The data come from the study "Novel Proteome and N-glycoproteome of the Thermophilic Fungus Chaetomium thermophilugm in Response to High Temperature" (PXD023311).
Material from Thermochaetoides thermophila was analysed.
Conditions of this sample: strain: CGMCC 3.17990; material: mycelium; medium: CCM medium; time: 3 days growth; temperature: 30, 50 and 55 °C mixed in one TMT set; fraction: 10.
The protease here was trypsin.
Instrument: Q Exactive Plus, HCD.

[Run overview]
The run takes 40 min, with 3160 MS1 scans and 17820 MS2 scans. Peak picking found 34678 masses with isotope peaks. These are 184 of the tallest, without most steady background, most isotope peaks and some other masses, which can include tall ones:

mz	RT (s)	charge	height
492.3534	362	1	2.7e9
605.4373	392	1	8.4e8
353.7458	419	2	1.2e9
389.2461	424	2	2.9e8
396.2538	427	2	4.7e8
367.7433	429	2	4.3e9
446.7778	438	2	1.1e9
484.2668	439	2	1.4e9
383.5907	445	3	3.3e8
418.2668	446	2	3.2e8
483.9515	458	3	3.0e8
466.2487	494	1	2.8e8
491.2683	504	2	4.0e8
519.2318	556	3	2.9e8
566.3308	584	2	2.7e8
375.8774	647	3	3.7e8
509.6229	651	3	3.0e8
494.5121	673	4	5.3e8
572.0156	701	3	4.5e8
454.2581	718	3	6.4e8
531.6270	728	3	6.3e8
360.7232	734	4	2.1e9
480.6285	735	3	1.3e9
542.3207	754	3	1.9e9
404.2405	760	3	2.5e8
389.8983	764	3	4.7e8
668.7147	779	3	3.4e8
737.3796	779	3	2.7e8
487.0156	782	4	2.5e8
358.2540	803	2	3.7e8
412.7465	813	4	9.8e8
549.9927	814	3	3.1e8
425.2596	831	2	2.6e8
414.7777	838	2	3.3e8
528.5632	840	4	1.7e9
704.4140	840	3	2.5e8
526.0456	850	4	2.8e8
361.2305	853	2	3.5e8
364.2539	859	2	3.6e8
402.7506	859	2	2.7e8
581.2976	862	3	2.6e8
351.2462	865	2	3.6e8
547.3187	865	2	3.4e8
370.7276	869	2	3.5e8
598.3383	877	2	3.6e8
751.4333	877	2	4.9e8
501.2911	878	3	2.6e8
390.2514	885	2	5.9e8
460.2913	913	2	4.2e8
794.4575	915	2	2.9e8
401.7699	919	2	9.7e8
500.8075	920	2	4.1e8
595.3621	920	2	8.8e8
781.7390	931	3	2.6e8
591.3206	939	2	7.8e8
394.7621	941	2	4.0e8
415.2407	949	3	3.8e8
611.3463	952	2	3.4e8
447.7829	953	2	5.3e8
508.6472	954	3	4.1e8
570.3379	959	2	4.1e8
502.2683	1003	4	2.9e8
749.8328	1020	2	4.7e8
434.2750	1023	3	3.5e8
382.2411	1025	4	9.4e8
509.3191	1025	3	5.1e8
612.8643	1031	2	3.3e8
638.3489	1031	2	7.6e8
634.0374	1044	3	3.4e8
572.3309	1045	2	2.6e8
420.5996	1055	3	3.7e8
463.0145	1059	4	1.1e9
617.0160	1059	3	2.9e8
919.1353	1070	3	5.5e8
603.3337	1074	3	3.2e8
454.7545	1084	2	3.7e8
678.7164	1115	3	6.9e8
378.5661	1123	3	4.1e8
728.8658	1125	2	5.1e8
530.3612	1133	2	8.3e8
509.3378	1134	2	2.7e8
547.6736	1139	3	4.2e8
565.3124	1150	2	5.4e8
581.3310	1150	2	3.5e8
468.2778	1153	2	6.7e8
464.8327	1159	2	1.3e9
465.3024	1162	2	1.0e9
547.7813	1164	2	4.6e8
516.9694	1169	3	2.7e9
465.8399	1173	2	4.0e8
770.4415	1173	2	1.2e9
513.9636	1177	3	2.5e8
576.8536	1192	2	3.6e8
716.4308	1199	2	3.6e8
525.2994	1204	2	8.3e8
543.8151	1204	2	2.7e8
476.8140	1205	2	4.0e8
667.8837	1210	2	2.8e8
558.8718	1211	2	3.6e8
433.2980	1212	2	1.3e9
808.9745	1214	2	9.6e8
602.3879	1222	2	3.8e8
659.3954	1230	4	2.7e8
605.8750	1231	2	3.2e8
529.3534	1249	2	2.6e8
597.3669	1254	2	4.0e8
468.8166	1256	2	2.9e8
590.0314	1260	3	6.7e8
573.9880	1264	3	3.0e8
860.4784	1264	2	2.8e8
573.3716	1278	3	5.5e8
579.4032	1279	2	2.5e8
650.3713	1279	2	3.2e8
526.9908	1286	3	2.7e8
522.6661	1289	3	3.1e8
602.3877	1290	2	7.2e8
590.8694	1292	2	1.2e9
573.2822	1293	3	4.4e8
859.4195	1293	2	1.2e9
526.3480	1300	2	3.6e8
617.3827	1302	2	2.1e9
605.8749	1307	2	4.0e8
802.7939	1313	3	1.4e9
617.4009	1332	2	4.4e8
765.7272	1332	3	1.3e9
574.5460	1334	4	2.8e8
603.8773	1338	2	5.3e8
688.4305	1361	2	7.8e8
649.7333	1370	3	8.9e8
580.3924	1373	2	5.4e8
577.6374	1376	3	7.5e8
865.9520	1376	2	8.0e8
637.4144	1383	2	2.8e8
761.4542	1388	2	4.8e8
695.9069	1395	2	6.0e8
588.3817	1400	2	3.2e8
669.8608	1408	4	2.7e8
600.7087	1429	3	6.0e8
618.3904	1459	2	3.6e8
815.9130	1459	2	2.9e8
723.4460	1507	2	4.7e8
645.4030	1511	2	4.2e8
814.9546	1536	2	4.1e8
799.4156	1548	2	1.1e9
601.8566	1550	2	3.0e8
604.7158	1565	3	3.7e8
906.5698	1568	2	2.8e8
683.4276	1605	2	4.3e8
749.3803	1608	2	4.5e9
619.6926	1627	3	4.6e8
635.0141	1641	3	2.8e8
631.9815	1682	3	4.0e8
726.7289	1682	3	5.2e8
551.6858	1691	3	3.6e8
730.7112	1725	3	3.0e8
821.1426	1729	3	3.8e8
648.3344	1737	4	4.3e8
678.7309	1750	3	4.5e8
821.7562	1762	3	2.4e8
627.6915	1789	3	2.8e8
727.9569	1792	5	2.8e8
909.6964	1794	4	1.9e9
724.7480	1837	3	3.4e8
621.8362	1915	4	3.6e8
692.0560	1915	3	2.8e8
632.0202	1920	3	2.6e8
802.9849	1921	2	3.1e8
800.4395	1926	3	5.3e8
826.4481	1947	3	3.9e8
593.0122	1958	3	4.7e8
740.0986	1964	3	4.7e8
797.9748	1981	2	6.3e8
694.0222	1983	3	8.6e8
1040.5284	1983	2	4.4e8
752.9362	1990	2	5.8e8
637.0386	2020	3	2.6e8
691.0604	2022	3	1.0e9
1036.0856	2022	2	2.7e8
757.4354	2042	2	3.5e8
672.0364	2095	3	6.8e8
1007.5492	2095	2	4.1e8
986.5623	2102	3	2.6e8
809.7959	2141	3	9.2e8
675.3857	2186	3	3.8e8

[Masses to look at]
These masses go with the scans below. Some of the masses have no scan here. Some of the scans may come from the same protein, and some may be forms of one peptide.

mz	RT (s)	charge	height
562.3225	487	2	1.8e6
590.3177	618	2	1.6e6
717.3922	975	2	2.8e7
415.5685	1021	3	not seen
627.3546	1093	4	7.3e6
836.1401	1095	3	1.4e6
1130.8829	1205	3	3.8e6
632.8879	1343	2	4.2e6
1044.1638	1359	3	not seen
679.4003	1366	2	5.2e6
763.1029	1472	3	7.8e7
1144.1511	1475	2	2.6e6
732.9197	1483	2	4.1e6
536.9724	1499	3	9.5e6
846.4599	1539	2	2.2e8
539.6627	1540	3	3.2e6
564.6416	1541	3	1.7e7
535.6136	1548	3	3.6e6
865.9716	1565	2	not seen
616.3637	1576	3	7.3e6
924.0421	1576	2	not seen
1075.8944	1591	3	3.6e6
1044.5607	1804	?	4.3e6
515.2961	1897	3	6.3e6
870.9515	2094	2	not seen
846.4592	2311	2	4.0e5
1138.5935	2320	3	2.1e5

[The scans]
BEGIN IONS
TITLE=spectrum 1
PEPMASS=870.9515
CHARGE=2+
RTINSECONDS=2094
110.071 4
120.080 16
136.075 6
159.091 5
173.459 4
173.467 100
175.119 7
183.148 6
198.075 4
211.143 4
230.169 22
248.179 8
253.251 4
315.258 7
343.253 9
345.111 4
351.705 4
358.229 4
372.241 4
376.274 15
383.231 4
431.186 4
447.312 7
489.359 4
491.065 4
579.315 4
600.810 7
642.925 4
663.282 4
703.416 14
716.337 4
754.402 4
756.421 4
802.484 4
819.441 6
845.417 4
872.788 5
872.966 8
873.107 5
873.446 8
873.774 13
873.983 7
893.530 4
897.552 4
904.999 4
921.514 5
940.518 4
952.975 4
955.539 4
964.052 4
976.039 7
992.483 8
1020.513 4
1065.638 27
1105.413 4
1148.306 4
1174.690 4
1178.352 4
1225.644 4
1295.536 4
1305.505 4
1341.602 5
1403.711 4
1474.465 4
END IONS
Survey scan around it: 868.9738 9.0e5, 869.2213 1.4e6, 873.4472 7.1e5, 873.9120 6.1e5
What each peak is: no ion series assigned
Plausible peptides: none found

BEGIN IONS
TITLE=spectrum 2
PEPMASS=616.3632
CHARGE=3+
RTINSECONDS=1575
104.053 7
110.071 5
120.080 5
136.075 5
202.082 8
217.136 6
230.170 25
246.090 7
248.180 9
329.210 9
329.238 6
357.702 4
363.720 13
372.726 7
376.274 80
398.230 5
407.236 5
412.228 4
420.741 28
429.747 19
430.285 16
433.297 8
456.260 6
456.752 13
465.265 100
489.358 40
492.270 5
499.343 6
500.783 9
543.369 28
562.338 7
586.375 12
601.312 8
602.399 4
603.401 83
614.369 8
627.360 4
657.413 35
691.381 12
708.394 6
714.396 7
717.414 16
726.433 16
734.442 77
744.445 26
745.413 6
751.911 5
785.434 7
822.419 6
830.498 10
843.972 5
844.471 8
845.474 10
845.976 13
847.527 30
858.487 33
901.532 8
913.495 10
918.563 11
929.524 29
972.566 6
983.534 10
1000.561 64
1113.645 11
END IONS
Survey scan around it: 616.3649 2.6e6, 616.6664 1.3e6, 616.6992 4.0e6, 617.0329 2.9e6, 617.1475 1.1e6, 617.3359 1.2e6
What each peak is:
- imm(M), 104.053
- internal-NS, 202.082
- tag ion, 230.170
- internal-MN, 246.090
- b1+, 329.238
- y1+, 376.274
- b2+, 430.285
- y2+, 489.358
- b3+, 543.369
- y3-NH3+, 586.375
- y3+, 603.401
- b4+, 657.413
- y4-NH3+, 717.414
- b5-H2O+, 726.433
- y4+, 734.442
- b5+, 744.445
- y5-NH3+, 830.498
- y5+, 847.527
- b6+, 858.487
- y6-NH3+, 901.532
- y6+, 918.563
- b7+, 929.524
- y7-NH3+, 972.566
- b8-NH3+, 983.534
- b8+, 1000.561
- b9+, 1113.645
Plausible peptides:
#1 [+229.1629]-VTLNSNAALMNIK[+229.1629] (prob. 0.99)

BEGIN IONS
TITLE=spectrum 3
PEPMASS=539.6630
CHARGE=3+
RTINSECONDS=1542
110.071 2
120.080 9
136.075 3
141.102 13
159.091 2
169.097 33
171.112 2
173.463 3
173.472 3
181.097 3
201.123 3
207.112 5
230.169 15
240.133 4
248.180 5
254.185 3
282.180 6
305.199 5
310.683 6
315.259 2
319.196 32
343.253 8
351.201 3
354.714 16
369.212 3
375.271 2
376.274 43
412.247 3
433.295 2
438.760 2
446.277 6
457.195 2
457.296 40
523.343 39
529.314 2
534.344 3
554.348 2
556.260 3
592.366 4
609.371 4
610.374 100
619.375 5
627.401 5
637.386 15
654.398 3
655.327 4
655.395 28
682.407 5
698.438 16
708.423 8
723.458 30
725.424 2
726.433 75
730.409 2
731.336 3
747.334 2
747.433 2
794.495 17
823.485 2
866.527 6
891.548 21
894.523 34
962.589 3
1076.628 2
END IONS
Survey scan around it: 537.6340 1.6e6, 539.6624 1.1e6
What each peak is:
- imm(F), 120.080
- internal-AP-CO, 141.102
- internal-AP, 169.097
- internal-IS, 201.123
- tag ion, 230.169
- internal-APA, 240.133
- internal-PAI, 282.180
- a1+, 315.259
- b1+, 343.253
- internal-PAIS, 369.212
- y1+, 376.274
- y6++, 446.277
- b2+, 457.296
- y2+, 523.343
- b3+, 554.348
- y3-H2O+, 592.366
- y3+, 610.374
- a4+, 627.401
- b4-H2O+, 637.386
- b4+, 655.395
- a5+, 698.438
- b5-H2O+, 708.423
- y4+, 723.458
- b5+, 726.433
- y5+, 794.495
- b6+, 823.485
- a7+, 866.527
- y6+, 891.548
- b7+, 894.523
- y7+, 962.589
- b9-H2O+, 1076.628
Plausible peptides:
#1 [+229.1629]-LNPTAPAISFK[+229.1629] (prob. 0.99)

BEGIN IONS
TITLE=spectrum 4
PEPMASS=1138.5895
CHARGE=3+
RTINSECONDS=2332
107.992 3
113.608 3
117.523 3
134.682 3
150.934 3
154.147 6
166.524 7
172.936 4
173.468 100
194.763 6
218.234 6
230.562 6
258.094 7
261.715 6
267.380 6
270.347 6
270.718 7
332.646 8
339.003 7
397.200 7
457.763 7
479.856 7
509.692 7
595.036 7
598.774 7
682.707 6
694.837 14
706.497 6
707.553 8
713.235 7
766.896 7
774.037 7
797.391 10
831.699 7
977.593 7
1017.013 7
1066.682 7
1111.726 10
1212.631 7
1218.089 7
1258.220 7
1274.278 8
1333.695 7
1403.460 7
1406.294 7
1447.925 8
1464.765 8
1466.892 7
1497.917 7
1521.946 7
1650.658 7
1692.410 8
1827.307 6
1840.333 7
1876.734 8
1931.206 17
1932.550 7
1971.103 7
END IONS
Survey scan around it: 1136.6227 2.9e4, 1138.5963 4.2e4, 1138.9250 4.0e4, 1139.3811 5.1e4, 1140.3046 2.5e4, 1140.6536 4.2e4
What each peak is: no ion series assigned
Plausible peptides: no confident match

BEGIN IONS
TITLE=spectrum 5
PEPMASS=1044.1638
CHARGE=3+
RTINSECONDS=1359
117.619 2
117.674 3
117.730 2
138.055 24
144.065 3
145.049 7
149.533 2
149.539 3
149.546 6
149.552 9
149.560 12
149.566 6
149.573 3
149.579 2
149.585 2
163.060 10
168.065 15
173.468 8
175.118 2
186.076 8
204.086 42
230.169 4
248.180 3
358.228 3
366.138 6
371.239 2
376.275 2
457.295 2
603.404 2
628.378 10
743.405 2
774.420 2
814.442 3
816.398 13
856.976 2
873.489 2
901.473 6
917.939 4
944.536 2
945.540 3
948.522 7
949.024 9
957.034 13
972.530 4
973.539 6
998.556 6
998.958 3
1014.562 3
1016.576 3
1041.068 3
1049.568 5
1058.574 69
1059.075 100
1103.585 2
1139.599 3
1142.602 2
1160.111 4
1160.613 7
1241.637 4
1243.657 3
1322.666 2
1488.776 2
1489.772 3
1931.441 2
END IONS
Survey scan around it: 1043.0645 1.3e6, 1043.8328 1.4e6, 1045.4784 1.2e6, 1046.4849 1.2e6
What each peak is:
- ox HexNAc fragment, 138.055
- ox HexNAc fragment, 144.065
- ox HexNAc-2H2O, 168.065
- y1+, 175.118
- ox HexNAc-H2O, 186.076
- ox HexNAc, 204.086
- tag ion, 230.169
- b1+, 358.228
- ox HexHexNAc, 366.138
- y3+, 371.239
- b2+, 457.295
- y6+, 628.378
- y7+, 743.405
- y8+, 814.442
- y9+, 901.473
- Y0++, 957.034
- y10+, 1014.562
- Y1++, 1058.574
- Y1++ M+1, 1059.075
- y11+, 1142.602
- Y2++, 1160.111
- Y2++ M+1, 1160.613
- y12+, 1243.657
Plausible peptides:
#1 [+229.1629]-QVN[+1216.4229]VTQLSADGLSPVR at M+1 (prob. 0.90)

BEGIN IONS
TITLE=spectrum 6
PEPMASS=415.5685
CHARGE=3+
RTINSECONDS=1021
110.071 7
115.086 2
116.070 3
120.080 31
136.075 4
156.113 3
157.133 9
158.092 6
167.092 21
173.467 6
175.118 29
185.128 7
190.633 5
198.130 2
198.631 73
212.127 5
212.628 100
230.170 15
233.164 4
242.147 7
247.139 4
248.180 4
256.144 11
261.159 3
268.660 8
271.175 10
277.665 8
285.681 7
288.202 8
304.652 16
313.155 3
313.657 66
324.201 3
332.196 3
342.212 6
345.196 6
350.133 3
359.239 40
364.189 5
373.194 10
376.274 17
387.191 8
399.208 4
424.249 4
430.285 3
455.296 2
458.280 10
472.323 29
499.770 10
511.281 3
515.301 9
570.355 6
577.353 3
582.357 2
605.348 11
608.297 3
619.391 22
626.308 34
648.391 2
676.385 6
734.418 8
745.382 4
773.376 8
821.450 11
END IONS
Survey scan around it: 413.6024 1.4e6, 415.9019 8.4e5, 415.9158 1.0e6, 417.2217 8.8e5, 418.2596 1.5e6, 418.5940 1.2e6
What each peak is:
- imm(H), 110.071
- imm(F), 120.080
- internal-LA-CO, 157.133
- y1-NH3+, 158.092
- y1+, 175.118
- internal-LA, 185.128
- b1++, 212.628
- tag ion, 230.170
- internal-FL-CO, 233.164
- b2-H2O++, 247.139
- b2++, 256.144
- internal-FL, 261.159
- y2-NH3+, 271.175
- y2+, 288.202
- b3-H2O++, 304.652
- b3++, 313.657
- internal-FLA, 332.196
- y3-NH3+, 342.212
- internal-SDF, 350.133
- y3+, 359.239
- b4++, 387.191
- b1+, 424.249
- y4-NH3+, 455.296
- y4+, 472.323
- b2+, 511.281
- b3-H2O+, 608.297
- y5+, 619.391
- b3+, 626.308
- y6+, 734.418
- a4+, 745.382
- b4+, 773.376
- y7+, 821.450
Plausible peptides:
#1 [+229.1629]-H[+57.0215]SDFLAIR (prob. 0.90)

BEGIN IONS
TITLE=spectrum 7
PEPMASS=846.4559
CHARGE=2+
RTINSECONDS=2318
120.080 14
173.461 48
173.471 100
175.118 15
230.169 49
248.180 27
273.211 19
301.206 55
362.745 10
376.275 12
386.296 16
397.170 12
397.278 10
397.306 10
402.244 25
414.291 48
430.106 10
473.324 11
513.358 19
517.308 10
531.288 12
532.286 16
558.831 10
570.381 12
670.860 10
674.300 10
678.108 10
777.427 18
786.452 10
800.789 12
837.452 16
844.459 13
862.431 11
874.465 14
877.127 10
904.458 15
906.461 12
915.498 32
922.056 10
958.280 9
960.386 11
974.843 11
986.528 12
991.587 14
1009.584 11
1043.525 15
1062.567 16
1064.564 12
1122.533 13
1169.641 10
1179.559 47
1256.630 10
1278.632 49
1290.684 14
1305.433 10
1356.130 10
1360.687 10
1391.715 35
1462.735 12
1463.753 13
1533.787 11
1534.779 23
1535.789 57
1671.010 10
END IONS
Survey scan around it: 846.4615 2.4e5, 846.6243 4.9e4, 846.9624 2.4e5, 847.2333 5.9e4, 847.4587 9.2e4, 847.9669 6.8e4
What each peak is:
- imm(F), 120.080
- y1+, 175.118
- tag ion, 230.169
- a1+, 273.211
- b1+, 301.206
- a2+, 386.296
- y4+, 402.244
- b2+, 414.291
- b3+, 513.358
- y5+, 531.288
- b4+, 570.381
- y7+, 777.427
- b6+, 786.452
- parent-H2O++, 837.452
- y8+, 906.461
- b7+, 915.498
- b8+, 1062.567
- y10+, 1122.533
- y11+, 1179.559
- y12+, 1278.632
- b10+, 1290.684
- y13+, 1391.715
Plausible peptides:
#1 [+229.1629]-AIVGSEEFVEIGGR (prob. 0.99)

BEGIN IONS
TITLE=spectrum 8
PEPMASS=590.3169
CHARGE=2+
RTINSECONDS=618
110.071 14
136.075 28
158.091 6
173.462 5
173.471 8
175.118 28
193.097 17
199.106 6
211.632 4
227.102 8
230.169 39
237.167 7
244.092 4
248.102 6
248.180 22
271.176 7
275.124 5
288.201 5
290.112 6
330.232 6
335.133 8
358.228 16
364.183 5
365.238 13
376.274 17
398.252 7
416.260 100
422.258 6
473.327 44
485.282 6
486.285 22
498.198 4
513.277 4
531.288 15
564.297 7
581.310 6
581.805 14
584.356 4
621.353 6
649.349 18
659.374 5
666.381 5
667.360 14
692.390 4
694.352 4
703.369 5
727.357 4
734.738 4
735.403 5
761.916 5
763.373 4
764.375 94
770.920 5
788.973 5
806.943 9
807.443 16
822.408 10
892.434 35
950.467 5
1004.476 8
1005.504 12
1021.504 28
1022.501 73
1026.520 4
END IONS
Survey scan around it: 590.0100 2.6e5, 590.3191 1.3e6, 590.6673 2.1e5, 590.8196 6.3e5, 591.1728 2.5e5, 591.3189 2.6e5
What each peak is:
- imm(Y), 136.075
- y1-NH3+, 158.091
- y1+, 175.118
- tag ion, 230.169
- internal-DQ, 244.092
- y2-NH3+, 271.176
- y2+, 288.201
- a1+, 330.232
- b1+, 358.228
- y3-H2O+, 398.252
- y3+, 416.260
- b2+, 486.285
- y4-H2O+, 513.277
- y4+, 531.288
- parent-H2O++, 581.310
- parent-NH3++, 581.805
- a3+, 621.353
- b3+, 649.349
- y5+, 694.352
- b4+, 764.375
- y6+, 822.408
- b5+, 892.434
Plausible peptides:
#1 [+229.1629]-QQYDQLR (prob. 0.99)

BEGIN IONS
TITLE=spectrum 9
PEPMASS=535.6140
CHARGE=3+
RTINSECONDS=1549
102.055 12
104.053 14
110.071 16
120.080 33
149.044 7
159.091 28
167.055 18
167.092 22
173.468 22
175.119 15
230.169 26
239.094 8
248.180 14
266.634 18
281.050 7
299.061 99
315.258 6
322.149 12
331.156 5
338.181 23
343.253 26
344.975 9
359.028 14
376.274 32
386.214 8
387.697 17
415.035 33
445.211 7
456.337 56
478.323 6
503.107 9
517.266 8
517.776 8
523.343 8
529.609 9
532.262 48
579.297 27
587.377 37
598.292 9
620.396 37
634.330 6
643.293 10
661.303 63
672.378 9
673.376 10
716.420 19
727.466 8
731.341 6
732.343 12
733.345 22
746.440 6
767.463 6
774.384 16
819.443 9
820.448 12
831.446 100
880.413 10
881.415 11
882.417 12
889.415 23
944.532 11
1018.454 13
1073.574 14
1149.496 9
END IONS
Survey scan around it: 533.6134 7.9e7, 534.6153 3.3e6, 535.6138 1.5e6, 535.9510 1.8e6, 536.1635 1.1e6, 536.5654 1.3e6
What each peak is:
- imm(E), 102.055
- imm(M), 104.053
- imm(H), 110.071
- y1+, 175.119
- tag ion, 230.169
- y3++, 266.634
- a1+, 315.258
- y4-H2O++, 322.149
- y4++, 331.156
- y2+, 338.181
- b1+, 343.253
- y5++, 387.697
- y6++, 445.211
- b2+, 456.337
- parent-H2O+++, 529.609
- y3+, 532.262
- b3+, 587.377
- b8++, 634.330
- y4-H2O+, 643.293
- y4+, 661.303
- b4+, 716.420
- y5+, 774.384
- b5+, 831.446
- y6+, 889.415
- b6+, 944.532
- y7+, 1018.454
- b7+, 1073.574
- y8+, 1149.496
Plausible peptides:
#1 [+229.1629]-LIMEDIEH[+57.0215]YR (prob. 0.90)

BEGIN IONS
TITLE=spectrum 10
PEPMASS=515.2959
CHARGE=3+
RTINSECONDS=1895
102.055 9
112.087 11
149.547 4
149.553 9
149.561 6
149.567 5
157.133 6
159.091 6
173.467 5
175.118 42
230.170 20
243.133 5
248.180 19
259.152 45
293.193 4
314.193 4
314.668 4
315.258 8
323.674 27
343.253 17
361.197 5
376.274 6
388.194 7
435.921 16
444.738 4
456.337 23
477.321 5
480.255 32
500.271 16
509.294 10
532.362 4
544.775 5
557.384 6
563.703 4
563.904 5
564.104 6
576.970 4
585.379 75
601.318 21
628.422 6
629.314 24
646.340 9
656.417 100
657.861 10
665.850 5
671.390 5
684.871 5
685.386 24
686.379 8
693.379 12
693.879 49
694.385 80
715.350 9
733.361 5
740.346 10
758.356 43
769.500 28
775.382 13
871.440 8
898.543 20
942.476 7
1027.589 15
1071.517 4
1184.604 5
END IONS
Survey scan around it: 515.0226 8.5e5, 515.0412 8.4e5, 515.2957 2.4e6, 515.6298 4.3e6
What each peak is:
- imm(E), 102.055
- imm(R-NH3), 112.087
- imm(W), 159.091
- y1+, 175.118
- tag ion, 230.170
- internal-LE, 243.133
- y3++, 259.152
- y2-NH3+, 314.193
- y4-H2O++, 314.668
- a1+, 315.258
- y4++, 323.674
- b1+, 343.253
- y5++, 388.194
- y6++, 444.738
- b2+, 456.337
- y7++, 480.255
- y3-NH3+, 500.271
- parent-H2O+++, 509.294
- y8++, 544.775
- a3+, 557.384
- b3+, 585.379
- y9++, 601.318
- a4+, 628.422
- y4-NH3+, 629.314
- y4+, 646.340
- b4+, 656.417
- b9++, 685.386
- y5-NH3+, 758.356
- b5+, 769.500
- y5+, 775.382
- y6-NH3+, 871.440
- b6+, 898.543
- y7-NH3+, 942.476
- b7+, 1027.589
- y8-NH3+, 1071.517
- y9-NH3+, 1184.604
Plausible peptides:
#1 [+229.1629]-ILEAIEEWRR (prob. 0.99)

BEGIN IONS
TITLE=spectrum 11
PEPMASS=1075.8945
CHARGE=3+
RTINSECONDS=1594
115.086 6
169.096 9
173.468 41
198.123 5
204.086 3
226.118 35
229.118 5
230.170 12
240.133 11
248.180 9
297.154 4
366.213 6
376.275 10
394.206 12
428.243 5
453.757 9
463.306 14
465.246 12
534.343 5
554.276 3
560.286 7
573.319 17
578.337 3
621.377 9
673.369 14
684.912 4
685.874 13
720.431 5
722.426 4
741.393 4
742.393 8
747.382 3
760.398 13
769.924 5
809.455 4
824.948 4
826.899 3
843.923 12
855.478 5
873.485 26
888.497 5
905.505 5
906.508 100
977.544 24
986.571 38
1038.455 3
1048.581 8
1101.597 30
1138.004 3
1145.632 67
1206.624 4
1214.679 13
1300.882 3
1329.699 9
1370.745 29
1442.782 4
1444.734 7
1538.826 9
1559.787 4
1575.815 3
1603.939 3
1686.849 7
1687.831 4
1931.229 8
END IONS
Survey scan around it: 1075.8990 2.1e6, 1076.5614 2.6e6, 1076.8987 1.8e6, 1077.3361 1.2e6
What each peak is:
- internal-PA, 169.096
- internal-QP-CO, 198.123
- internal-QP, 226.118
- internal-ID, 229.118
- tag ion, 230.170
- internal-PAA, 240.133
- internal-QPA, 297.154
- y1+, 376.275
- internal-QPAP, 394.206
- y7++, 453.757
- y2+, 463.306
- internal-PQPAA, 465.246
- y3+, 534.343
- b3+, 560.286
- y10++, 573.319
- y4+, 621.377
- b4+, 673.369
- y12++, 685.874
- y5+, 722.426
- b5-H2O+, 742.393
- b5+, 760.398
- y14++, 769.924
- y6+, 809.455
- y15-H2O++, 824.948
- b6-H2O+, 855.478
- b6+, 873.485
- y7-H2O+, 888.497
- y7+, 906.508
- y8+, 977.544
- b7+, 986.571
- y9+, 1048.581
- b8+, 1101.597
- y10+, 1145.632
- b9+, 1214.679
- b10+, 1329.699
- y12+, 1370.745
- b11+, 1444.734
- y14+, 1538.826
- b13+, 1686.849
Plausible peptides:
#1 [+229.1629]-SNELSLIDLDDNQPAPQPAAPSTSASK[+229.1629] at M+1 (prob. 0.99)

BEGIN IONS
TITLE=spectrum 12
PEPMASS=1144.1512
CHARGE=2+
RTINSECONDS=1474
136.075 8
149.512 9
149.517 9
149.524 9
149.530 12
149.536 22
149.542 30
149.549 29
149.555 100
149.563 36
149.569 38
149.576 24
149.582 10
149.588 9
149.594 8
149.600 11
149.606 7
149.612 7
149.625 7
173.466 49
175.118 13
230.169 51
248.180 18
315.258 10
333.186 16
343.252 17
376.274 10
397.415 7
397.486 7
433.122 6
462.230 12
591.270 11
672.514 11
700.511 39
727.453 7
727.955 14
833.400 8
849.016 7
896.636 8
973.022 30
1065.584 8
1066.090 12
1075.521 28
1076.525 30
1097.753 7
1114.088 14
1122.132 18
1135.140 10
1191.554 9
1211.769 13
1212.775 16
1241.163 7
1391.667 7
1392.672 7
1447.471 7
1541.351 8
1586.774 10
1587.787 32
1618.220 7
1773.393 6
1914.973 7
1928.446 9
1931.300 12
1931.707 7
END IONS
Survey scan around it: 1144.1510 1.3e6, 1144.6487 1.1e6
What each peak is:
- y1+, 175.118
- tag ion, 230.169
- a1+, 315.258
- y3+, 333.186
- b1+, 343.252
- y4+, 462.230
- y5+, 591.270
- a2+, 672.514
- b2+, 700.511
- b9++, 727.453
- b9++ M+1, 727.955
- y7+, 833.400
- b4+, 896.636
- y9+, 1075.521
- y9+ M+1, 1076.525
- parent-NH3++, 1135.140
- b7+, 1211.769
- b7+ M+1, 1212.775
- y14+, 1586.774
- y14+ M+1, 1587.787
Plausible peptides:
#1 [+229.1629]-IK[+229.1629]PVTVDLELEEEGTR at M+1 (prob. 0.99)

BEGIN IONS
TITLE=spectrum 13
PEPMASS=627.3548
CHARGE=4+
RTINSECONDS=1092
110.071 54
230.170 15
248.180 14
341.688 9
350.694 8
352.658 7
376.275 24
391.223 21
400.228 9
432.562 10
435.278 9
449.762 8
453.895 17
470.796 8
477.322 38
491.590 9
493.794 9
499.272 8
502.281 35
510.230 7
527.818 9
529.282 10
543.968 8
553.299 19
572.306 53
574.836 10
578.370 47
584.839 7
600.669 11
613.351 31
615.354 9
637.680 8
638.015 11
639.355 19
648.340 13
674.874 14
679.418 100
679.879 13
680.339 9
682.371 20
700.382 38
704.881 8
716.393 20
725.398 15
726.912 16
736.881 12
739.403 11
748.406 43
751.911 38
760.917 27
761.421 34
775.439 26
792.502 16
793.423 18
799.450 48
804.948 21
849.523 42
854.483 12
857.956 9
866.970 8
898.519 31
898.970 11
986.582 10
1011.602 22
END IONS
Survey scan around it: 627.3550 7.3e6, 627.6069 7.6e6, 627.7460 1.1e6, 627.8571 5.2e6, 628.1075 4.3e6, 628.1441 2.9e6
What each peak is:
- imm(H), 110.071
- tag ion, 230.170
- y1+, 376.275
- y2+, 477.322
- y7++, 493.794
- y12+++, 499.272
- b4+, 502.281
- b15+++, 553.299
- b16+++, 572.306
- b10++, 574.836
- y3+, 578.370
- y10++, 615.354
- b11++, 639.355
- b12++, 674.874
- y4+, 679.418
- y11++, 679.879
- b6-H2O+, 682.371
- b6+, 700.382
- b13-H2O++, 716.393
- b13++, 725.398
- y12-H2O++, 739.403
- y12++, 748.406
- b14-H2O++, 751.911
- b14++, 760.917
- b14++ M+1, 761.421
- y5+, 792.502
- b7+, 799.450
- y13++, 804.948
- y6+, 849.523
- y14++, 854.483
- b16++, 857.956
- b8+, 898.519
- y7+, 986.582
- b9+, 1011.602
Plausible peptides:
#1 [+229.1629]-GSGAPTVVLHEATAHGITTTK[+229.1629] (prob. 0.99)

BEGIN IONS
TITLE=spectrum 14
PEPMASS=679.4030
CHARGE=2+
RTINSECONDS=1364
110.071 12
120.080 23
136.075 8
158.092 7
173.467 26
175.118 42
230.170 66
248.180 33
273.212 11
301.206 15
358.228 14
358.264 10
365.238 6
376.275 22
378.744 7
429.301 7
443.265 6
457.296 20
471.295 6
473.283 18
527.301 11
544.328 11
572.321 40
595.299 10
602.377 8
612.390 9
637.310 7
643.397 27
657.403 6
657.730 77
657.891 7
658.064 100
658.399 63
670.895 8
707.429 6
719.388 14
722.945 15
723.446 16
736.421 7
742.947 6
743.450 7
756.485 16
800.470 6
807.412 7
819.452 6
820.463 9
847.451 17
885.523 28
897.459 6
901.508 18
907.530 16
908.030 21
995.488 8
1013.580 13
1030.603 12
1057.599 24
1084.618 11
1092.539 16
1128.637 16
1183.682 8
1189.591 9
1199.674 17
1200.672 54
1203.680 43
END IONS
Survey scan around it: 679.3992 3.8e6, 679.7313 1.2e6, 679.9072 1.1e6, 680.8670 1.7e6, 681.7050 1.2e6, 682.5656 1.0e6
What each peak is:
- y1-NH3+, 158.092
- y1+, 175.118
- tag ion, 230.170
- a1+, 273.212
- b1+, 301.206
- b2+, 358.228
- a3+, 429.301
- b3+, 457.296
- y4+, 473.283
- b4+, 544.328
- b5+, 643.397
- parent-NH3++, 670.895
- b6+, 756.485
- b7+, 885.523
- y8+, 901.508
- b8+, 1013.580
- y10+, 1057.599
- b9+, 1084.618
- b10+, 1183.682
Plausible peptides:
#1 [+229.1629]-AGVSVLEQAVR (prob. 0.99)
Apparently also in the isolation window: [+229.1629]-GAVDFQPPSTGLGNYAGR, 3+, precursor 679.35. Ions: b4+ 572.321, b5+ 719.388, y8+ 807.412, b6+ 847.451, y10+ 995.488, y11+ 1092.539, y12+ 1189.591

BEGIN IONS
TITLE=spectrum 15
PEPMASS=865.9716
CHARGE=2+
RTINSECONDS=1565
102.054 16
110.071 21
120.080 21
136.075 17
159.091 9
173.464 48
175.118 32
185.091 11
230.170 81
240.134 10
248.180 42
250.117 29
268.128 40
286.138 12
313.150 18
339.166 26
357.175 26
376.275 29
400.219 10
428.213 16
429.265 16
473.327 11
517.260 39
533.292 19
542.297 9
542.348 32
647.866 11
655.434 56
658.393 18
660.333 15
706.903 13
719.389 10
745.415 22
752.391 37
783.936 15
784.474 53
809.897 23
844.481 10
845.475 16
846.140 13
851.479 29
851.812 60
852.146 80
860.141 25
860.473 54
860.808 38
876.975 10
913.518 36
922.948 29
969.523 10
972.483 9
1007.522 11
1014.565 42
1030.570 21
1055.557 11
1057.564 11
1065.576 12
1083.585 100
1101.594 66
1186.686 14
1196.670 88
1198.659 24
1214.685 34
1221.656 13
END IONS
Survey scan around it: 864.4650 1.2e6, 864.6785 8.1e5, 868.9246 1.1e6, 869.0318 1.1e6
What each peak is:
- imm(E), 102.054
- tag ion, 230.170
- internal-PST-H2O, 268.128
- internal-PST, 286.138
- internal-PSTA, 357.175
- internal-PSTAA, 428.213
- b2+, 429.265
- y6+, 517.260
- b3+, 542.348
- b4+, 655.434
- b5+, 784.474
- b6+, 913.518
- b7+, 1014.565
- b8-H2O+, 1083.585
- b8+, 1101.594
- a9+, 1186.686
- b9-H2O+, 1196.670
- b9+, 1214.685
Plausible peptides:
#1 [+229.1629]-AQLIEETSLPSTAAA (prob. 0.95)

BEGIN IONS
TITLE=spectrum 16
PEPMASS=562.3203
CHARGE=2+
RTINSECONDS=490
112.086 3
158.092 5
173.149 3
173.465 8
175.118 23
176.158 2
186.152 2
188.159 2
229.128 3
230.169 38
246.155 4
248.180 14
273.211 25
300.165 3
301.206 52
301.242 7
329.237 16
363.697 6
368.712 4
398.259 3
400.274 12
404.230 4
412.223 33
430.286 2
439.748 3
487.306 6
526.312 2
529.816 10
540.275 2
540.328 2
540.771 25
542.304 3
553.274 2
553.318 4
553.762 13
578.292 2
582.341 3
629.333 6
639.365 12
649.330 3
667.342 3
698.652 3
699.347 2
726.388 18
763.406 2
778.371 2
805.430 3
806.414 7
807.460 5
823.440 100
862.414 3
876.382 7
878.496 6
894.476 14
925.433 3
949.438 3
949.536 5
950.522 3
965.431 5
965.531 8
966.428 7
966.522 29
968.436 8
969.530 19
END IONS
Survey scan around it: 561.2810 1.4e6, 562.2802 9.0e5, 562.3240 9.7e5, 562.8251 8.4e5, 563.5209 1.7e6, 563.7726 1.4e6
What each peak is:
- imm(R-NH3), 112.086
- y1-NH3+, 158.092
- y1+, 175.118
- y2-NH3+, 229.128
- tag ion, 230.169
- y2+, 246.155
- a1+, 273.211
- y3-NH3+, 300.165
- b1+, 301.206
- y8++, 363.697
- b2+, 398.259
- y9++, 412.223
- y6+, 542.304
- parent-H2O++, 553.318
- b4+, 582.341
- y7+, 629.333
- b5+, 639.365
- y8+, 726.388
- y9-H2O+, 805.430
- y9-NH3+, 806.414
- b7+, 807.460
- y9+, 823.440
- b8+, 878.496
- b9+, 949.536
Plausible peptides:
#1 [+229.1629]-APPSGPAAAR (prob. 0.90)

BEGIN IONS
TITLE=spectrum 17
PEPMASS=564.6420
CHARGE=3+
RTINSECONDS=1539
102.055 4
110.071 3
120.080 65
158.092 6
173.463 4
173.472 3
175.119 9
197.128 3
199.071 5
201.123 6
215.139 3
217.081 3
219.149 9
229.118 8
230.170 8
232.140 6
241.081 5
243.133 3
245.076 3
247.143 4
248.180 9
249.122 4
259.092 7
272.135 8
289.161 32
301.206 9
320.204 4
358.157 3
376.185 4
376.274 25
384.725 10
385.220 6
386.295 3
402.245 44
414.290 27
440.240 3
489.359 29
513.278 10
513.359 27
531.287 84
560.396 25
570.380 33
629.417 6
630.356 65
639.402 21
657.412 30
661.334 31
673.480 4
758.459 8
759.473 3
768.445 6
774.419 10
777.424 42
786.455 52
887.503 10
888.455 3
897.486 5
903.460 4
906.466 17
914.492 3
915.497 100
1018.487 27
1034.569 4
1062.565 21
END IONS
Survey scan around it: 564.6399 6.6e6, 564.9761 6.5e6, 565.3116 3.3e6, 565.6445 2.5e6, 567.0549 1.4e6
Same neutral mass as scan 7, at another charge, but 13 min earlier. Shared peaks include that scan's b6+, b7+, b8+, y1+, y4+, y5+, y7+ and y8+.
What each peak is:
- imm(E), 102.055
- imm(F), 120.080
- y1-NH3+, 158.092
- y1+, 175.119
- internal-SE-H2O, 199.071
- internal-VE-CO, 201.123
- internal-EI-CO, 215.139
- internal-SE, 217.081
- internal-FV-CO, 219.149
- internal-VE, 229.118
- tag ion, 230.170
- y2+, 232.140
- internal-EE-H2O, 241.081
- internal-EI, 243.133
- internal-FV, 247.143
- internal-EE, 259.092
- y3-NH3+, 272.135
- y3+, 289.161
- b1+, 301.206
- internal-EFV, 376.185
- y4-NH3+, 385.220
- a2+, 386.295
- y4+, 402.245
- b2+, 414.290
- y5-H2O+, 513.278
- b3+, 513.359
- y5+, 531.287
- b4+, 570.380
- a5+, 629.417
- y6+, 630.356
- b5-H2O+, 639.402
- b5+, 657.412
- a6+, 758.459
- b6-H2O+, 768.445
- y7+, 777.424
- b6+, 786.455
- a7+, 887.503
- y8-H2O+, 888.455
- b7-H2O+, 897.486
- y8+, 906.466
- b7+, 915.497
- y9-NH3+, 1018.487
- a8+, 1034.569
- b8+, 1062.565
Plausible peptides:
#1 [+229.1629]-AIVGSEEFVEIGGR (prob. 0.99)

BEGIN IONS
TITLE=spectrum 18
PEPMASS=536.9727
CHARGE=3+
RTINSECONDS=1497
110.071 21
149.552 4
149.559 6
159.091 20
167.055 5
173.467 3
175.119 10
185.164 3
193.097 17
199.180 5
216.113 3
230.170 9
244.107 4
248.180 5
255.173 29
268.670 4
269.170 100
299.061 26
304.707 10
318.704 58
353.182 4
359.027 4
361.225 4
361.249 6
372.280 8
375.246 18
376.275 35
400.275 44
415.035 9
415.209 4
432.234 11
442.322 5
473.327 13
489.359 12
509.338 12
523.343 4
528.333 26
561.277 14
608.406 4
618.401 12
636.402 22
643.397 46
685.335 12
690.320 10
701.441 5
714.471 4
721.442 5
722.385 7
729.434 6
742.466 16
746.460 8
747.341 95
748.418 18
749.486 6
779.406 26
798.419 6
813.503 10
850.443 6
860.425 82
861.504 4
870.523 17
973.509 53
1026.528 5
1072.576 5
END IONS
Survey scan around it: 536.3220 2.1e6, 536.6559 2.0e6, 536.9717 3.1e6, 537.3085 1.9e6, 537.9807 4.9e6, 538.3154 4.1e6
What each peak is:
- imm(H), 110.071
- imm(W), 159.091
- y1+, 175.119
- tag ion, 230.170
- b3++, 269.170
- b4++, 318.704
- a2+, 372.280
- b5++, 375.246
- b2+, 400.275
- y3-NH3+, 415.209
- y3+, 432.234
- a3+, 509.338
- y4+, 561.277
- a4+, 608.406
- b4+, 636.402
- y5+, 690.320
- y6+, 747.341
- b5+, 749.486
- y7+, 860.425
- y8+, 973.509
- y9+, 1072.576
Plausible peptides:
#1 [+229.1629]-GLHVLIGEEWAR (prob. 0.99)

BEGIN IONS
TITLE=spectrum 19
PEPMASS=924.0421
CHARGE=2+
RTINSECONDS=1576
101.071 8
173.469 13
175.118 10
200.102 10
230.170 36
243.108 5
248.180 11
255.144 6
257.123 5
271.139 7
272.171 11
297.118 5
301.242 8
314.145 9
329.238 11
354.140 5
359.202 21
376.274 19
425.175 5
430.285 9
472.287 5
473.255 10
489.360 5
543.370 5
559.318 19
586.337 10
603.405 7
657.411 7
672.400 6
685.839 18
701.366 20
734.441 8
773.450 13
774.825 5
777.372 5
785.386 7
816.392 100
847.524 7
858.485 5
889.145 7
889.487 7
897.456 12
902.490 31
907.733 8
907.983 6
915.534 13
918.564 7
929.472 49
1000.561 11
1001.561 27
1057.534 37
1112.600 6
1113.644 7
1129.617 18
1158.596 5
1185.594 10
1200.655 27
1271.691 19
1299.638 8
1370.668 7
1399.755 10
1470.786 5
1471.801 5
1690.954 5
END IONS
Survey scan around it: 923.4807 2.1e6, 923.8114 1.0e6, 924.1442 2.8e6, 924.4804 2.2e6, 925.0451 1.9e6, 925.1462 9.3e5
The same neutral mass as scan 2, at another charge and at about the same time. Shared peaks include scan 2's b8+, b9+, y1+, y2+, y3+, y4+, y5+ and y6+.
What each peak is:
- tag ion, 230.170
- a1+, 301.242
- b1+, 329.238
- y1+, 376.274
- b2+, 430.285
- y2+, 489.360
- b3+, 543.370
- y3+, 603.405
- b4+, 657.411
- y4+, 734.441
- y5+, 847.524
- b6+, 858.485
- parent-NH3++, 915.534
- y6+, 918.564
- b8+, 1000.561
- b9+, 1113.644
- b12+, 1471.801
Plausible peptides:
#1 [+229.1629]-VTLNSNAALMNIK[+229.1629] (prob. 0.99)
Apparently also in the isolation window: [+229.1629]-DQLDDIQQNAQAAQVETLSISPR, 3+, precursor 923.81. Ions: y1+ 175.118, y2+ 272.171, y3+ 359.202, y4+ 472.287, b2+ 473.255, y5+ 559.318, b3+ 586.337, y6+ 672.400, b4+ 701.366, y7+ 773.450, b5+ 816.392, y8+ 902.490, b6+ 929.472, y9+ 1001.561, b7+ 1057.534, y10+ 1129.617, b8+ 1185.594, y11+ 1200.655, y12+ 1271.691, b9+ 1299.638, b10+ 1370.668, y13+ 1399.755, y14+ 1470.786

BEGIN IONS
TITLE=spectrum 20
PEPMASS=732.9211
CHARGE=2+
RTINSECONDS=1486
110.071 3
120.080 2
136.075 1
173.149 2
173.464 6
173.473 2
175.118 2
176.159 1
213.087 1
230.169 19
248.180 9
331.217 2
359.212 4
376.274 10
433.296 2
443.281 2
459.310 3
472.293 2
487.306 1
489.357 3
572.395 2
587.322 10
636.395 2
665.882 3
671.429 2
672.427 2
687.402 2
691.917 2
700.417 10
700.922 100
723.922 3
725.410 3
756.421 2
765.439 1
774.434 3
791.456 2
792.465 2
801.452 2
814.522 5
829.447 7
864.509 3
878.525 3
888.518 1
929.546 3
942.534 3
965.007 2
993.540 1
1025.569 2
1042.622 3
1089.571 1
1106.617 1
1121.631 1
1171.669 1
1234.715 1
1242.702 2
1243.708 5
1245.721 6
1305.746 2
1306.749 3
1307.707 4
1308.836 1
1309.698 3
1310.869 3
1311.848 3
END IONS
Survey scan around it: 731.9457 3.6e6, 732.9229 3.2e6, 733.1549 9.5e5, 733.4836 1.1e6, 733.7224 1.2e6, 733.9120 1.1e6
What each peak is:
- tag ion, 230.169
- a1+, 331.217
- b1+, 359.212
- y1+, 376.274
- y2-CH4SO+, 459.310
- b2+, 472.293
- y3-CH4SO+, 572.395
- b3+, 587.322
- y3+, 636.395
- b4+, 700.417
- parent-CH4SO++, 700.922
- parent-H2O++, 723.922
- y4+, 765.439
- a5+, 801.452
- y5-CH4SO+, 814.522
- b5+, 829.447
- y5+, 878.525
- y6-CH4SO+, 929.546
- b6+, 942.534
- y6+, 993.540
- b7-CH4SO+, 1025.569
- b7+, 1089.571
- y7+, 1106.617
Plausible peptides:
#1 [+229.1629]-ELDIELM[+15.9949]K[+229.1629] (prob. 0.99)

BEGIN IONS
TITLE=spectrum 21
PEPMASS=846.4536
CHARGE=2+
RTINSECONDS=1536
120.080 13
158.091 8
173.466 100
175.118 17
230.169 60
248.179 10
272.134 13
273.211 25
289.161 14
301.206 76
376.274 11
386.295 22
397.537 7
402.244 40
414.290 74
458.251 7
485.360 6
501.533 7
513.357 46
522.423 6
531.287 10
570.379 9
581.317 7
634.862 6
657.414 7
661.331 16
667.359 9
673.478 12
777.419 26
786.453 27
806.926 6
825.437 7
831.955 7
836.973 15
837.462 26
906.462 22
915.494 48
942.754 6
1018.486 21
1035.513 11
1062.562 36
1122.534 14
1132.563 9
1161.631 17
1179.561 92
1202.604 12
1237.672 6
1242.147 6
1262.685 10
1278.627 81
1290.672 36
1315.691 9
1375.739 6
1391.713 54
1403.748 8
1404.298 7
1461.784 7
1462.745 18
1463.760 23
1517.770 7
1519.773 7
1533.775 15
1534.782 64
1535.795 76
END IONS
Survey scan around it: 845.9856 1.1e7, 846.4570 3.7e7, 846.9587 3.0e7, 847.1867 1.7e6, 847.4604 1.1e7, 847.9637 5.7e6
The same precursor as scan 7, but 13 min earlier. Recurring here: scan 7's y4+, y5+, y7+, y8+, y10+, y11+, y12+ and y13+.
What each peak is:
- imm(F), 120.080
- y1-NH3+, 158.091
- y1+, 175.118
- tag ion, 230.169
- y3-NH3+, 272.134
- a1+, 273.211
- y3+, 289.161
- b1+, 301.206
- a2+, 386.295
- y4+, 402.244
- b2+, 414.290
- a3+, 485.360
- b3+, 513.357
- y5+, 531.287
- b4+, 570.379
- b5+, 657.414
- y7+, 777.419
- b6+, 786.453
- y8+, 906.462
- b7+, 915.494
- y9-NH3+, 1018.486
- y9+, 1035.513
- b8+, 1062.562
- y10+, 1122.534
- b9+, 1161.631
- y11+, 1179.561
- a10+, 1262.685
- y12+, 1278.627
- b10+, 1290.672
- y13+, 1391.713
- b11+, 1403.748
Plausible peptides:
#1 [+229.1629]-AIVGSEEFVEIGGR (prob. 0.90)

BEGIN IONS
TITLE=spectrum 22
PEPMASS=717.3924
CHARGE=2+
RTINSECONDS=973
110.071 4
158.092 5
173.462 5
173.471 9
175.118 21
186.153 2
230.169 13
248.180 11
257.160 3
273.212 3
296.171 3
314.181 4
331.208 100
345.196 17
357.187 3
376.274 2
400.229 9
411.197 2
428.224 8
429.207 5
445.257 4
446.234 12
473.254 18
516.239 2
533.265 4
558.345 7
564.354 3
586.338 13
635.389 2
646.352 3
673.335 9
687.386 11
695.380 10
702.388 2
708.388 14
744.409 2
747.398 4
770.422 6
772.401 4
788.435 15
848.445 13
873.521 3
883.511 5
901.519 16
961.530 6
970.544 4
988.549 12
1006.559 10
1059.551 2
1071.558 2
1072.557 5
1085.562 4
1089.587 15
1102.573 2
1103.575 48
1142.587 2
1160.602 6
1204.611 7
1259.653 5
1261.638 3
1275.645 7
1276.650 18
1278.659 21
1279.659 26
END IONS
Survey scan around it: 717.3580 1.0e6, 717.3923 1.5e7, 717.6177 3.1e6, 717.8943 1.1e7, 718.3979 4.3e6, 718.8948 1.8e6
What each peak is:
- y1-NH3+, 158.092
- y1+, 175.118
- tag ion, 230.169
- y2-NH3+, 257.160
- y3-NH3+, 314.181
- y3+, 331.208
- b1+, 345.196
- y4-H2O+, 428.224
- y4-NH3+, 429.207
- a2+, 445.257
- y4+, 446.234
- b2+, 473.254
- y5-NH3+, 516.239
- y5+, 533.265
- a3+, 558.345
- b3+, 586.338
- y6+, 646.352
- b4+, 687.386
- parent-H2O++, 708.388
- y7+, 747.398
- b5-H2O+, 770.422
- b5+, 788.435
- y8+, 848.445
- a6+, 873.521
- b6-H2O+, 883.511
- b6+, 901.519
- y9+, 961.530
- b7-H2O+, 970.544
- b7+, 988.549
- y10-NH3+, 1072.557
- b8-H2O+, 1085.562
- y10+, 1089.587
- b8+, 1103.575
- b9-H2O+, 1142.587
- b9+, 1160.602
Plausible peptides:
#1 [+229.1629]-DQITTLSN[+0.9840]GVR (prob. 0.99)

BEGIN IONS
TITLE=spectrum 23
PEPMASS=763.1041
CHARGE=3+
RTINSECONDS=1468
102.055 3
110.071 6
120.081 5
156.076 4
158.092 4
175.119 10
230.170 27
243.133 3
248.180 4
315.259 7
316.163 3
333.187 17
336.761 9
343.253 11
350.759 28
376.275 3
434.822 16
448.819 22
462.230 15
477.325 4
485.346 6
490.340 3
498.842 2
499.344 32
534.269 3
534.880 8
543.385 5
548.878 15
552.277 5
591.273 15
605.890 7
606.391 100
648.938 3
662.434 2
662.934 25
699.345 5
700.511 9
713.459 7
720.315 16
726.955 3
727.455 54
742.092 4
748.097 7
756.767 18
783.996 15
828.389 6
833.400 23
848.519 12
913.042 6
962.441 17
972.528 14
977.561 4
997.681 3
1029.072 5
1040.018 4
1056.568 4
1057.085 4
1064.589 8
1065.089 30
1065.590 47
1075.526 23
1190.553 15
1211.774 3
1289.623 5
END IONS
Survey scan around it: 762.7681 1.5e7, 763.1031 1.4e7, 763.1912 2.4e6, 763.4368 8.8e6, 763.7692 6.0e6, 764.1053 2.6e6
What each peak is:
- imm(E), 102.055
- y1-NH3+, 158.092
- y1+, 175.119
- tag ion, 230.170
- internal-LE, 243.133
- a1+, 315.259
- y3-NH3+, 316.163
- y3+, 333.187
- b1+, 343.253
- b2++, 350.759
- b4++, 448.819
- y4+, 462.230
- b5-H2O++, 490.340
- b5++, 499.344
- b6++, 548.878
- y5+, 591.273
- b7++, 606.391
- b8++, 662.934
- b2+, 700.511
- y6+, 720.315
- b9++, 727.455
- parent-H2O+++, 756.767
- b10++, 783.996
- y7+, 833.400
- b11++, 848.519
- b12++, 913.042
- y8+, 962.441
- y15++, 972.528
- b13++, 977.561
- b5+, 997.681
- y9+, 1075.526
- y10+, 1190.553
- b7+, 1211.774
- y11+, 1289.623
Plausible peptides:
#1 [+229.1629]-IK[+229.1629]PVTVDLELEEEGTR at M+1 (prob. 0.99)

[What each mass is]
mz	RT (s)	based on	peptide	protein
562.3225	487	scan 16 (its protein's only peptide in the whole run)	[+229.1629]-APPSGPAAAR	Uncharacterized protein (G0RXZ7) (rests on one peptide)
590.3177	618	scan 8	[+229.1629]-QQYDQLR	peptidylprolyl isomerase (G0S9J9)
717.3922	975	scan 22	[+229.1629]-DQITTLSN[+0.9840]GVR	Mitochondrial-processing peptidase subunit alpha (G0S6M9)
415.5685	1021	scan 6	[+229.1629]-H[+57.0215]SDFLAIR	Septin-type G domain-containing protein (G0S0R8)
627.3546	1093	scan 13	[+229.1629]-GSGAPTVVLHEATAHGITTTK[+229.1629]	Mitochondrial-processing peptidase subunit alpha (G0S6M9)
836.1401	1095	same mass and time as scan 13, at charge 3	[+229.1629]-GSGAPTVVLHEATAHGITTTK[+229.1629]	Mitochondrial-processing peptidase subunit alpha (G0S6M9)
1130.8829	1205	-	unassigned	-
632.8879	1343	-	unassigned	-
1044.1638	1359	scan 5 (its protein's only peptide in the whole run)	[+229.1629]-QVN[+1216.4229]VTQLSADGLSPVR at M+1	Hydrolase-like protein (G0RY67) (rests on one peptide)
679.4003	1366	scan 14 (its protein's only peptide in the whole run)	[+229.1629]-AGVSVLEQAVR	Hydantoin racemase-like protein (G0SAD4) (rests on one peptide)
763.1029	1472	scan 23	[+229.1629]-IK[+229.1629]PVTVDLELEEEGTR at M+1	Septin-type G domain-containing protein (G0S0R8)
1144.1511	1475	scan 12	[+229.1629]-IK[+229.1629]PVTVDLELEEEGTR at M+1	Septin-type G domain-containing protein (G0S0R8)
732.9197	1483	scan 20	[+229.1629]-ELDIELM[+15.9949]K[+229.1629]	Septin-type G domain-containing protein (G0S0R8)
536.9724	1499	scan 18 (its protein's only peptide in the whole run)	[+229.1629]-GLHVLIGEEWAR	Acyltransferase MbtK/IucB-like conserved domain-containing protein (G0S3H4) (rests on one peptide)
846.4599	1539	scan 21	[+229.1629]-AIVGSEEFVEIGGR	Septin-type G domain-containing protein (G0S0R8)
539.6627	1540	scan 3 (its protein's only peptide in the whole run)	[+229.1629]-LNPTAPAISFK[+229.1629]	F-box domain-containing protein (G0S9P2) (rests on one peptide)
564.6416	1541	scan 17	[+229.1629]-AIVGSEEFVEIGGR	Septin-type G domain-containing protein (G0S0R8)
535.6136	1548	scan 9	[+229.1629]-LIMEDIEH[+57.0215]YR	Septin-type G domain-containing protein (G0S0R8)
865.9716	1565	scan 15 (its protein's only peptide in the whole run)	[+229.1629]-AQLIEETSLPSTAAA	tRNA-specific adenosine deaminase-like protein (G0S0V1) (rests on one peptide)
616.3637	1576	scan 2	[+229.1629]-VTLNSNAALMNIK[+229.1629]	peptidylprolyl isomerase (G0S9J9)
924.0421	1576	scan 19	[+229.1629]-VTLNSNAALMNIK[+229.1629]	peptidylprolyl isomerase (G0S9J9)
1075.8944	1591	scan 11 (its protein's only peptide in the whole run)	[+229.1629]-SNELSLIDLDDNQPAPQPAAPSTSASK[+229.1629] at M+1	Putative ADP-ribosylation factor-binding protein (G0S2J7) (rests on one peptide)
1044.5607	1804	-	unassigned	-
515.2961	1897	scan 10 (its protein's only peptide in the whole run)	[+229.1629]-ILEAIEEWRR	Putative ADP-ribosylation factor-binding protein (G0S2J7) (rests on one peptide)
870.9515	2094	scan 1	unassigned	-
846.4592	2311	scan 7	[+229.1629]-AIVGSEEFVEIGGR	Septin-type G domain-containing protein (G0S0R8)
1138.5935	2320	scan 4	unassigned	-

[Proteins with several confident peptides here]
- Scans 2, 8 and 19: 2 peptides of peptidylprolyl isomerase (CTHT_0046150, G0S9J9, Chaetomium thermophilum). These scans cover residues 273-292 of its 382 residues.
- Scans 6, 7, 9, 12, 17, 20, 21 and 23: 5 peptides of Septin-type G domain-containing protein (CTHT_0011000, G0S0R8, Chaetomium thermophilum). These scans cover residues 64-79, 148-155, 184-193, 224-237 and 256-263 of its 397 residues.
- Scans 10 and 11: 2 peptides of Putative ADP-ribosylation factor-binding protein (CTHT_0017470, G0S2J7, Chaetomium thermophilum). These scans cover residues 129-138 and 342-368 of its 644 residues.
- Scans 13 and 22: 2 peptides of Mitochondrial-processing peptidase subunit alpha (CTHT_0026780, G0S6M9, Chaetomium thermophilum). These scans cover residues 47-57 and 530-550 of its 568 residues.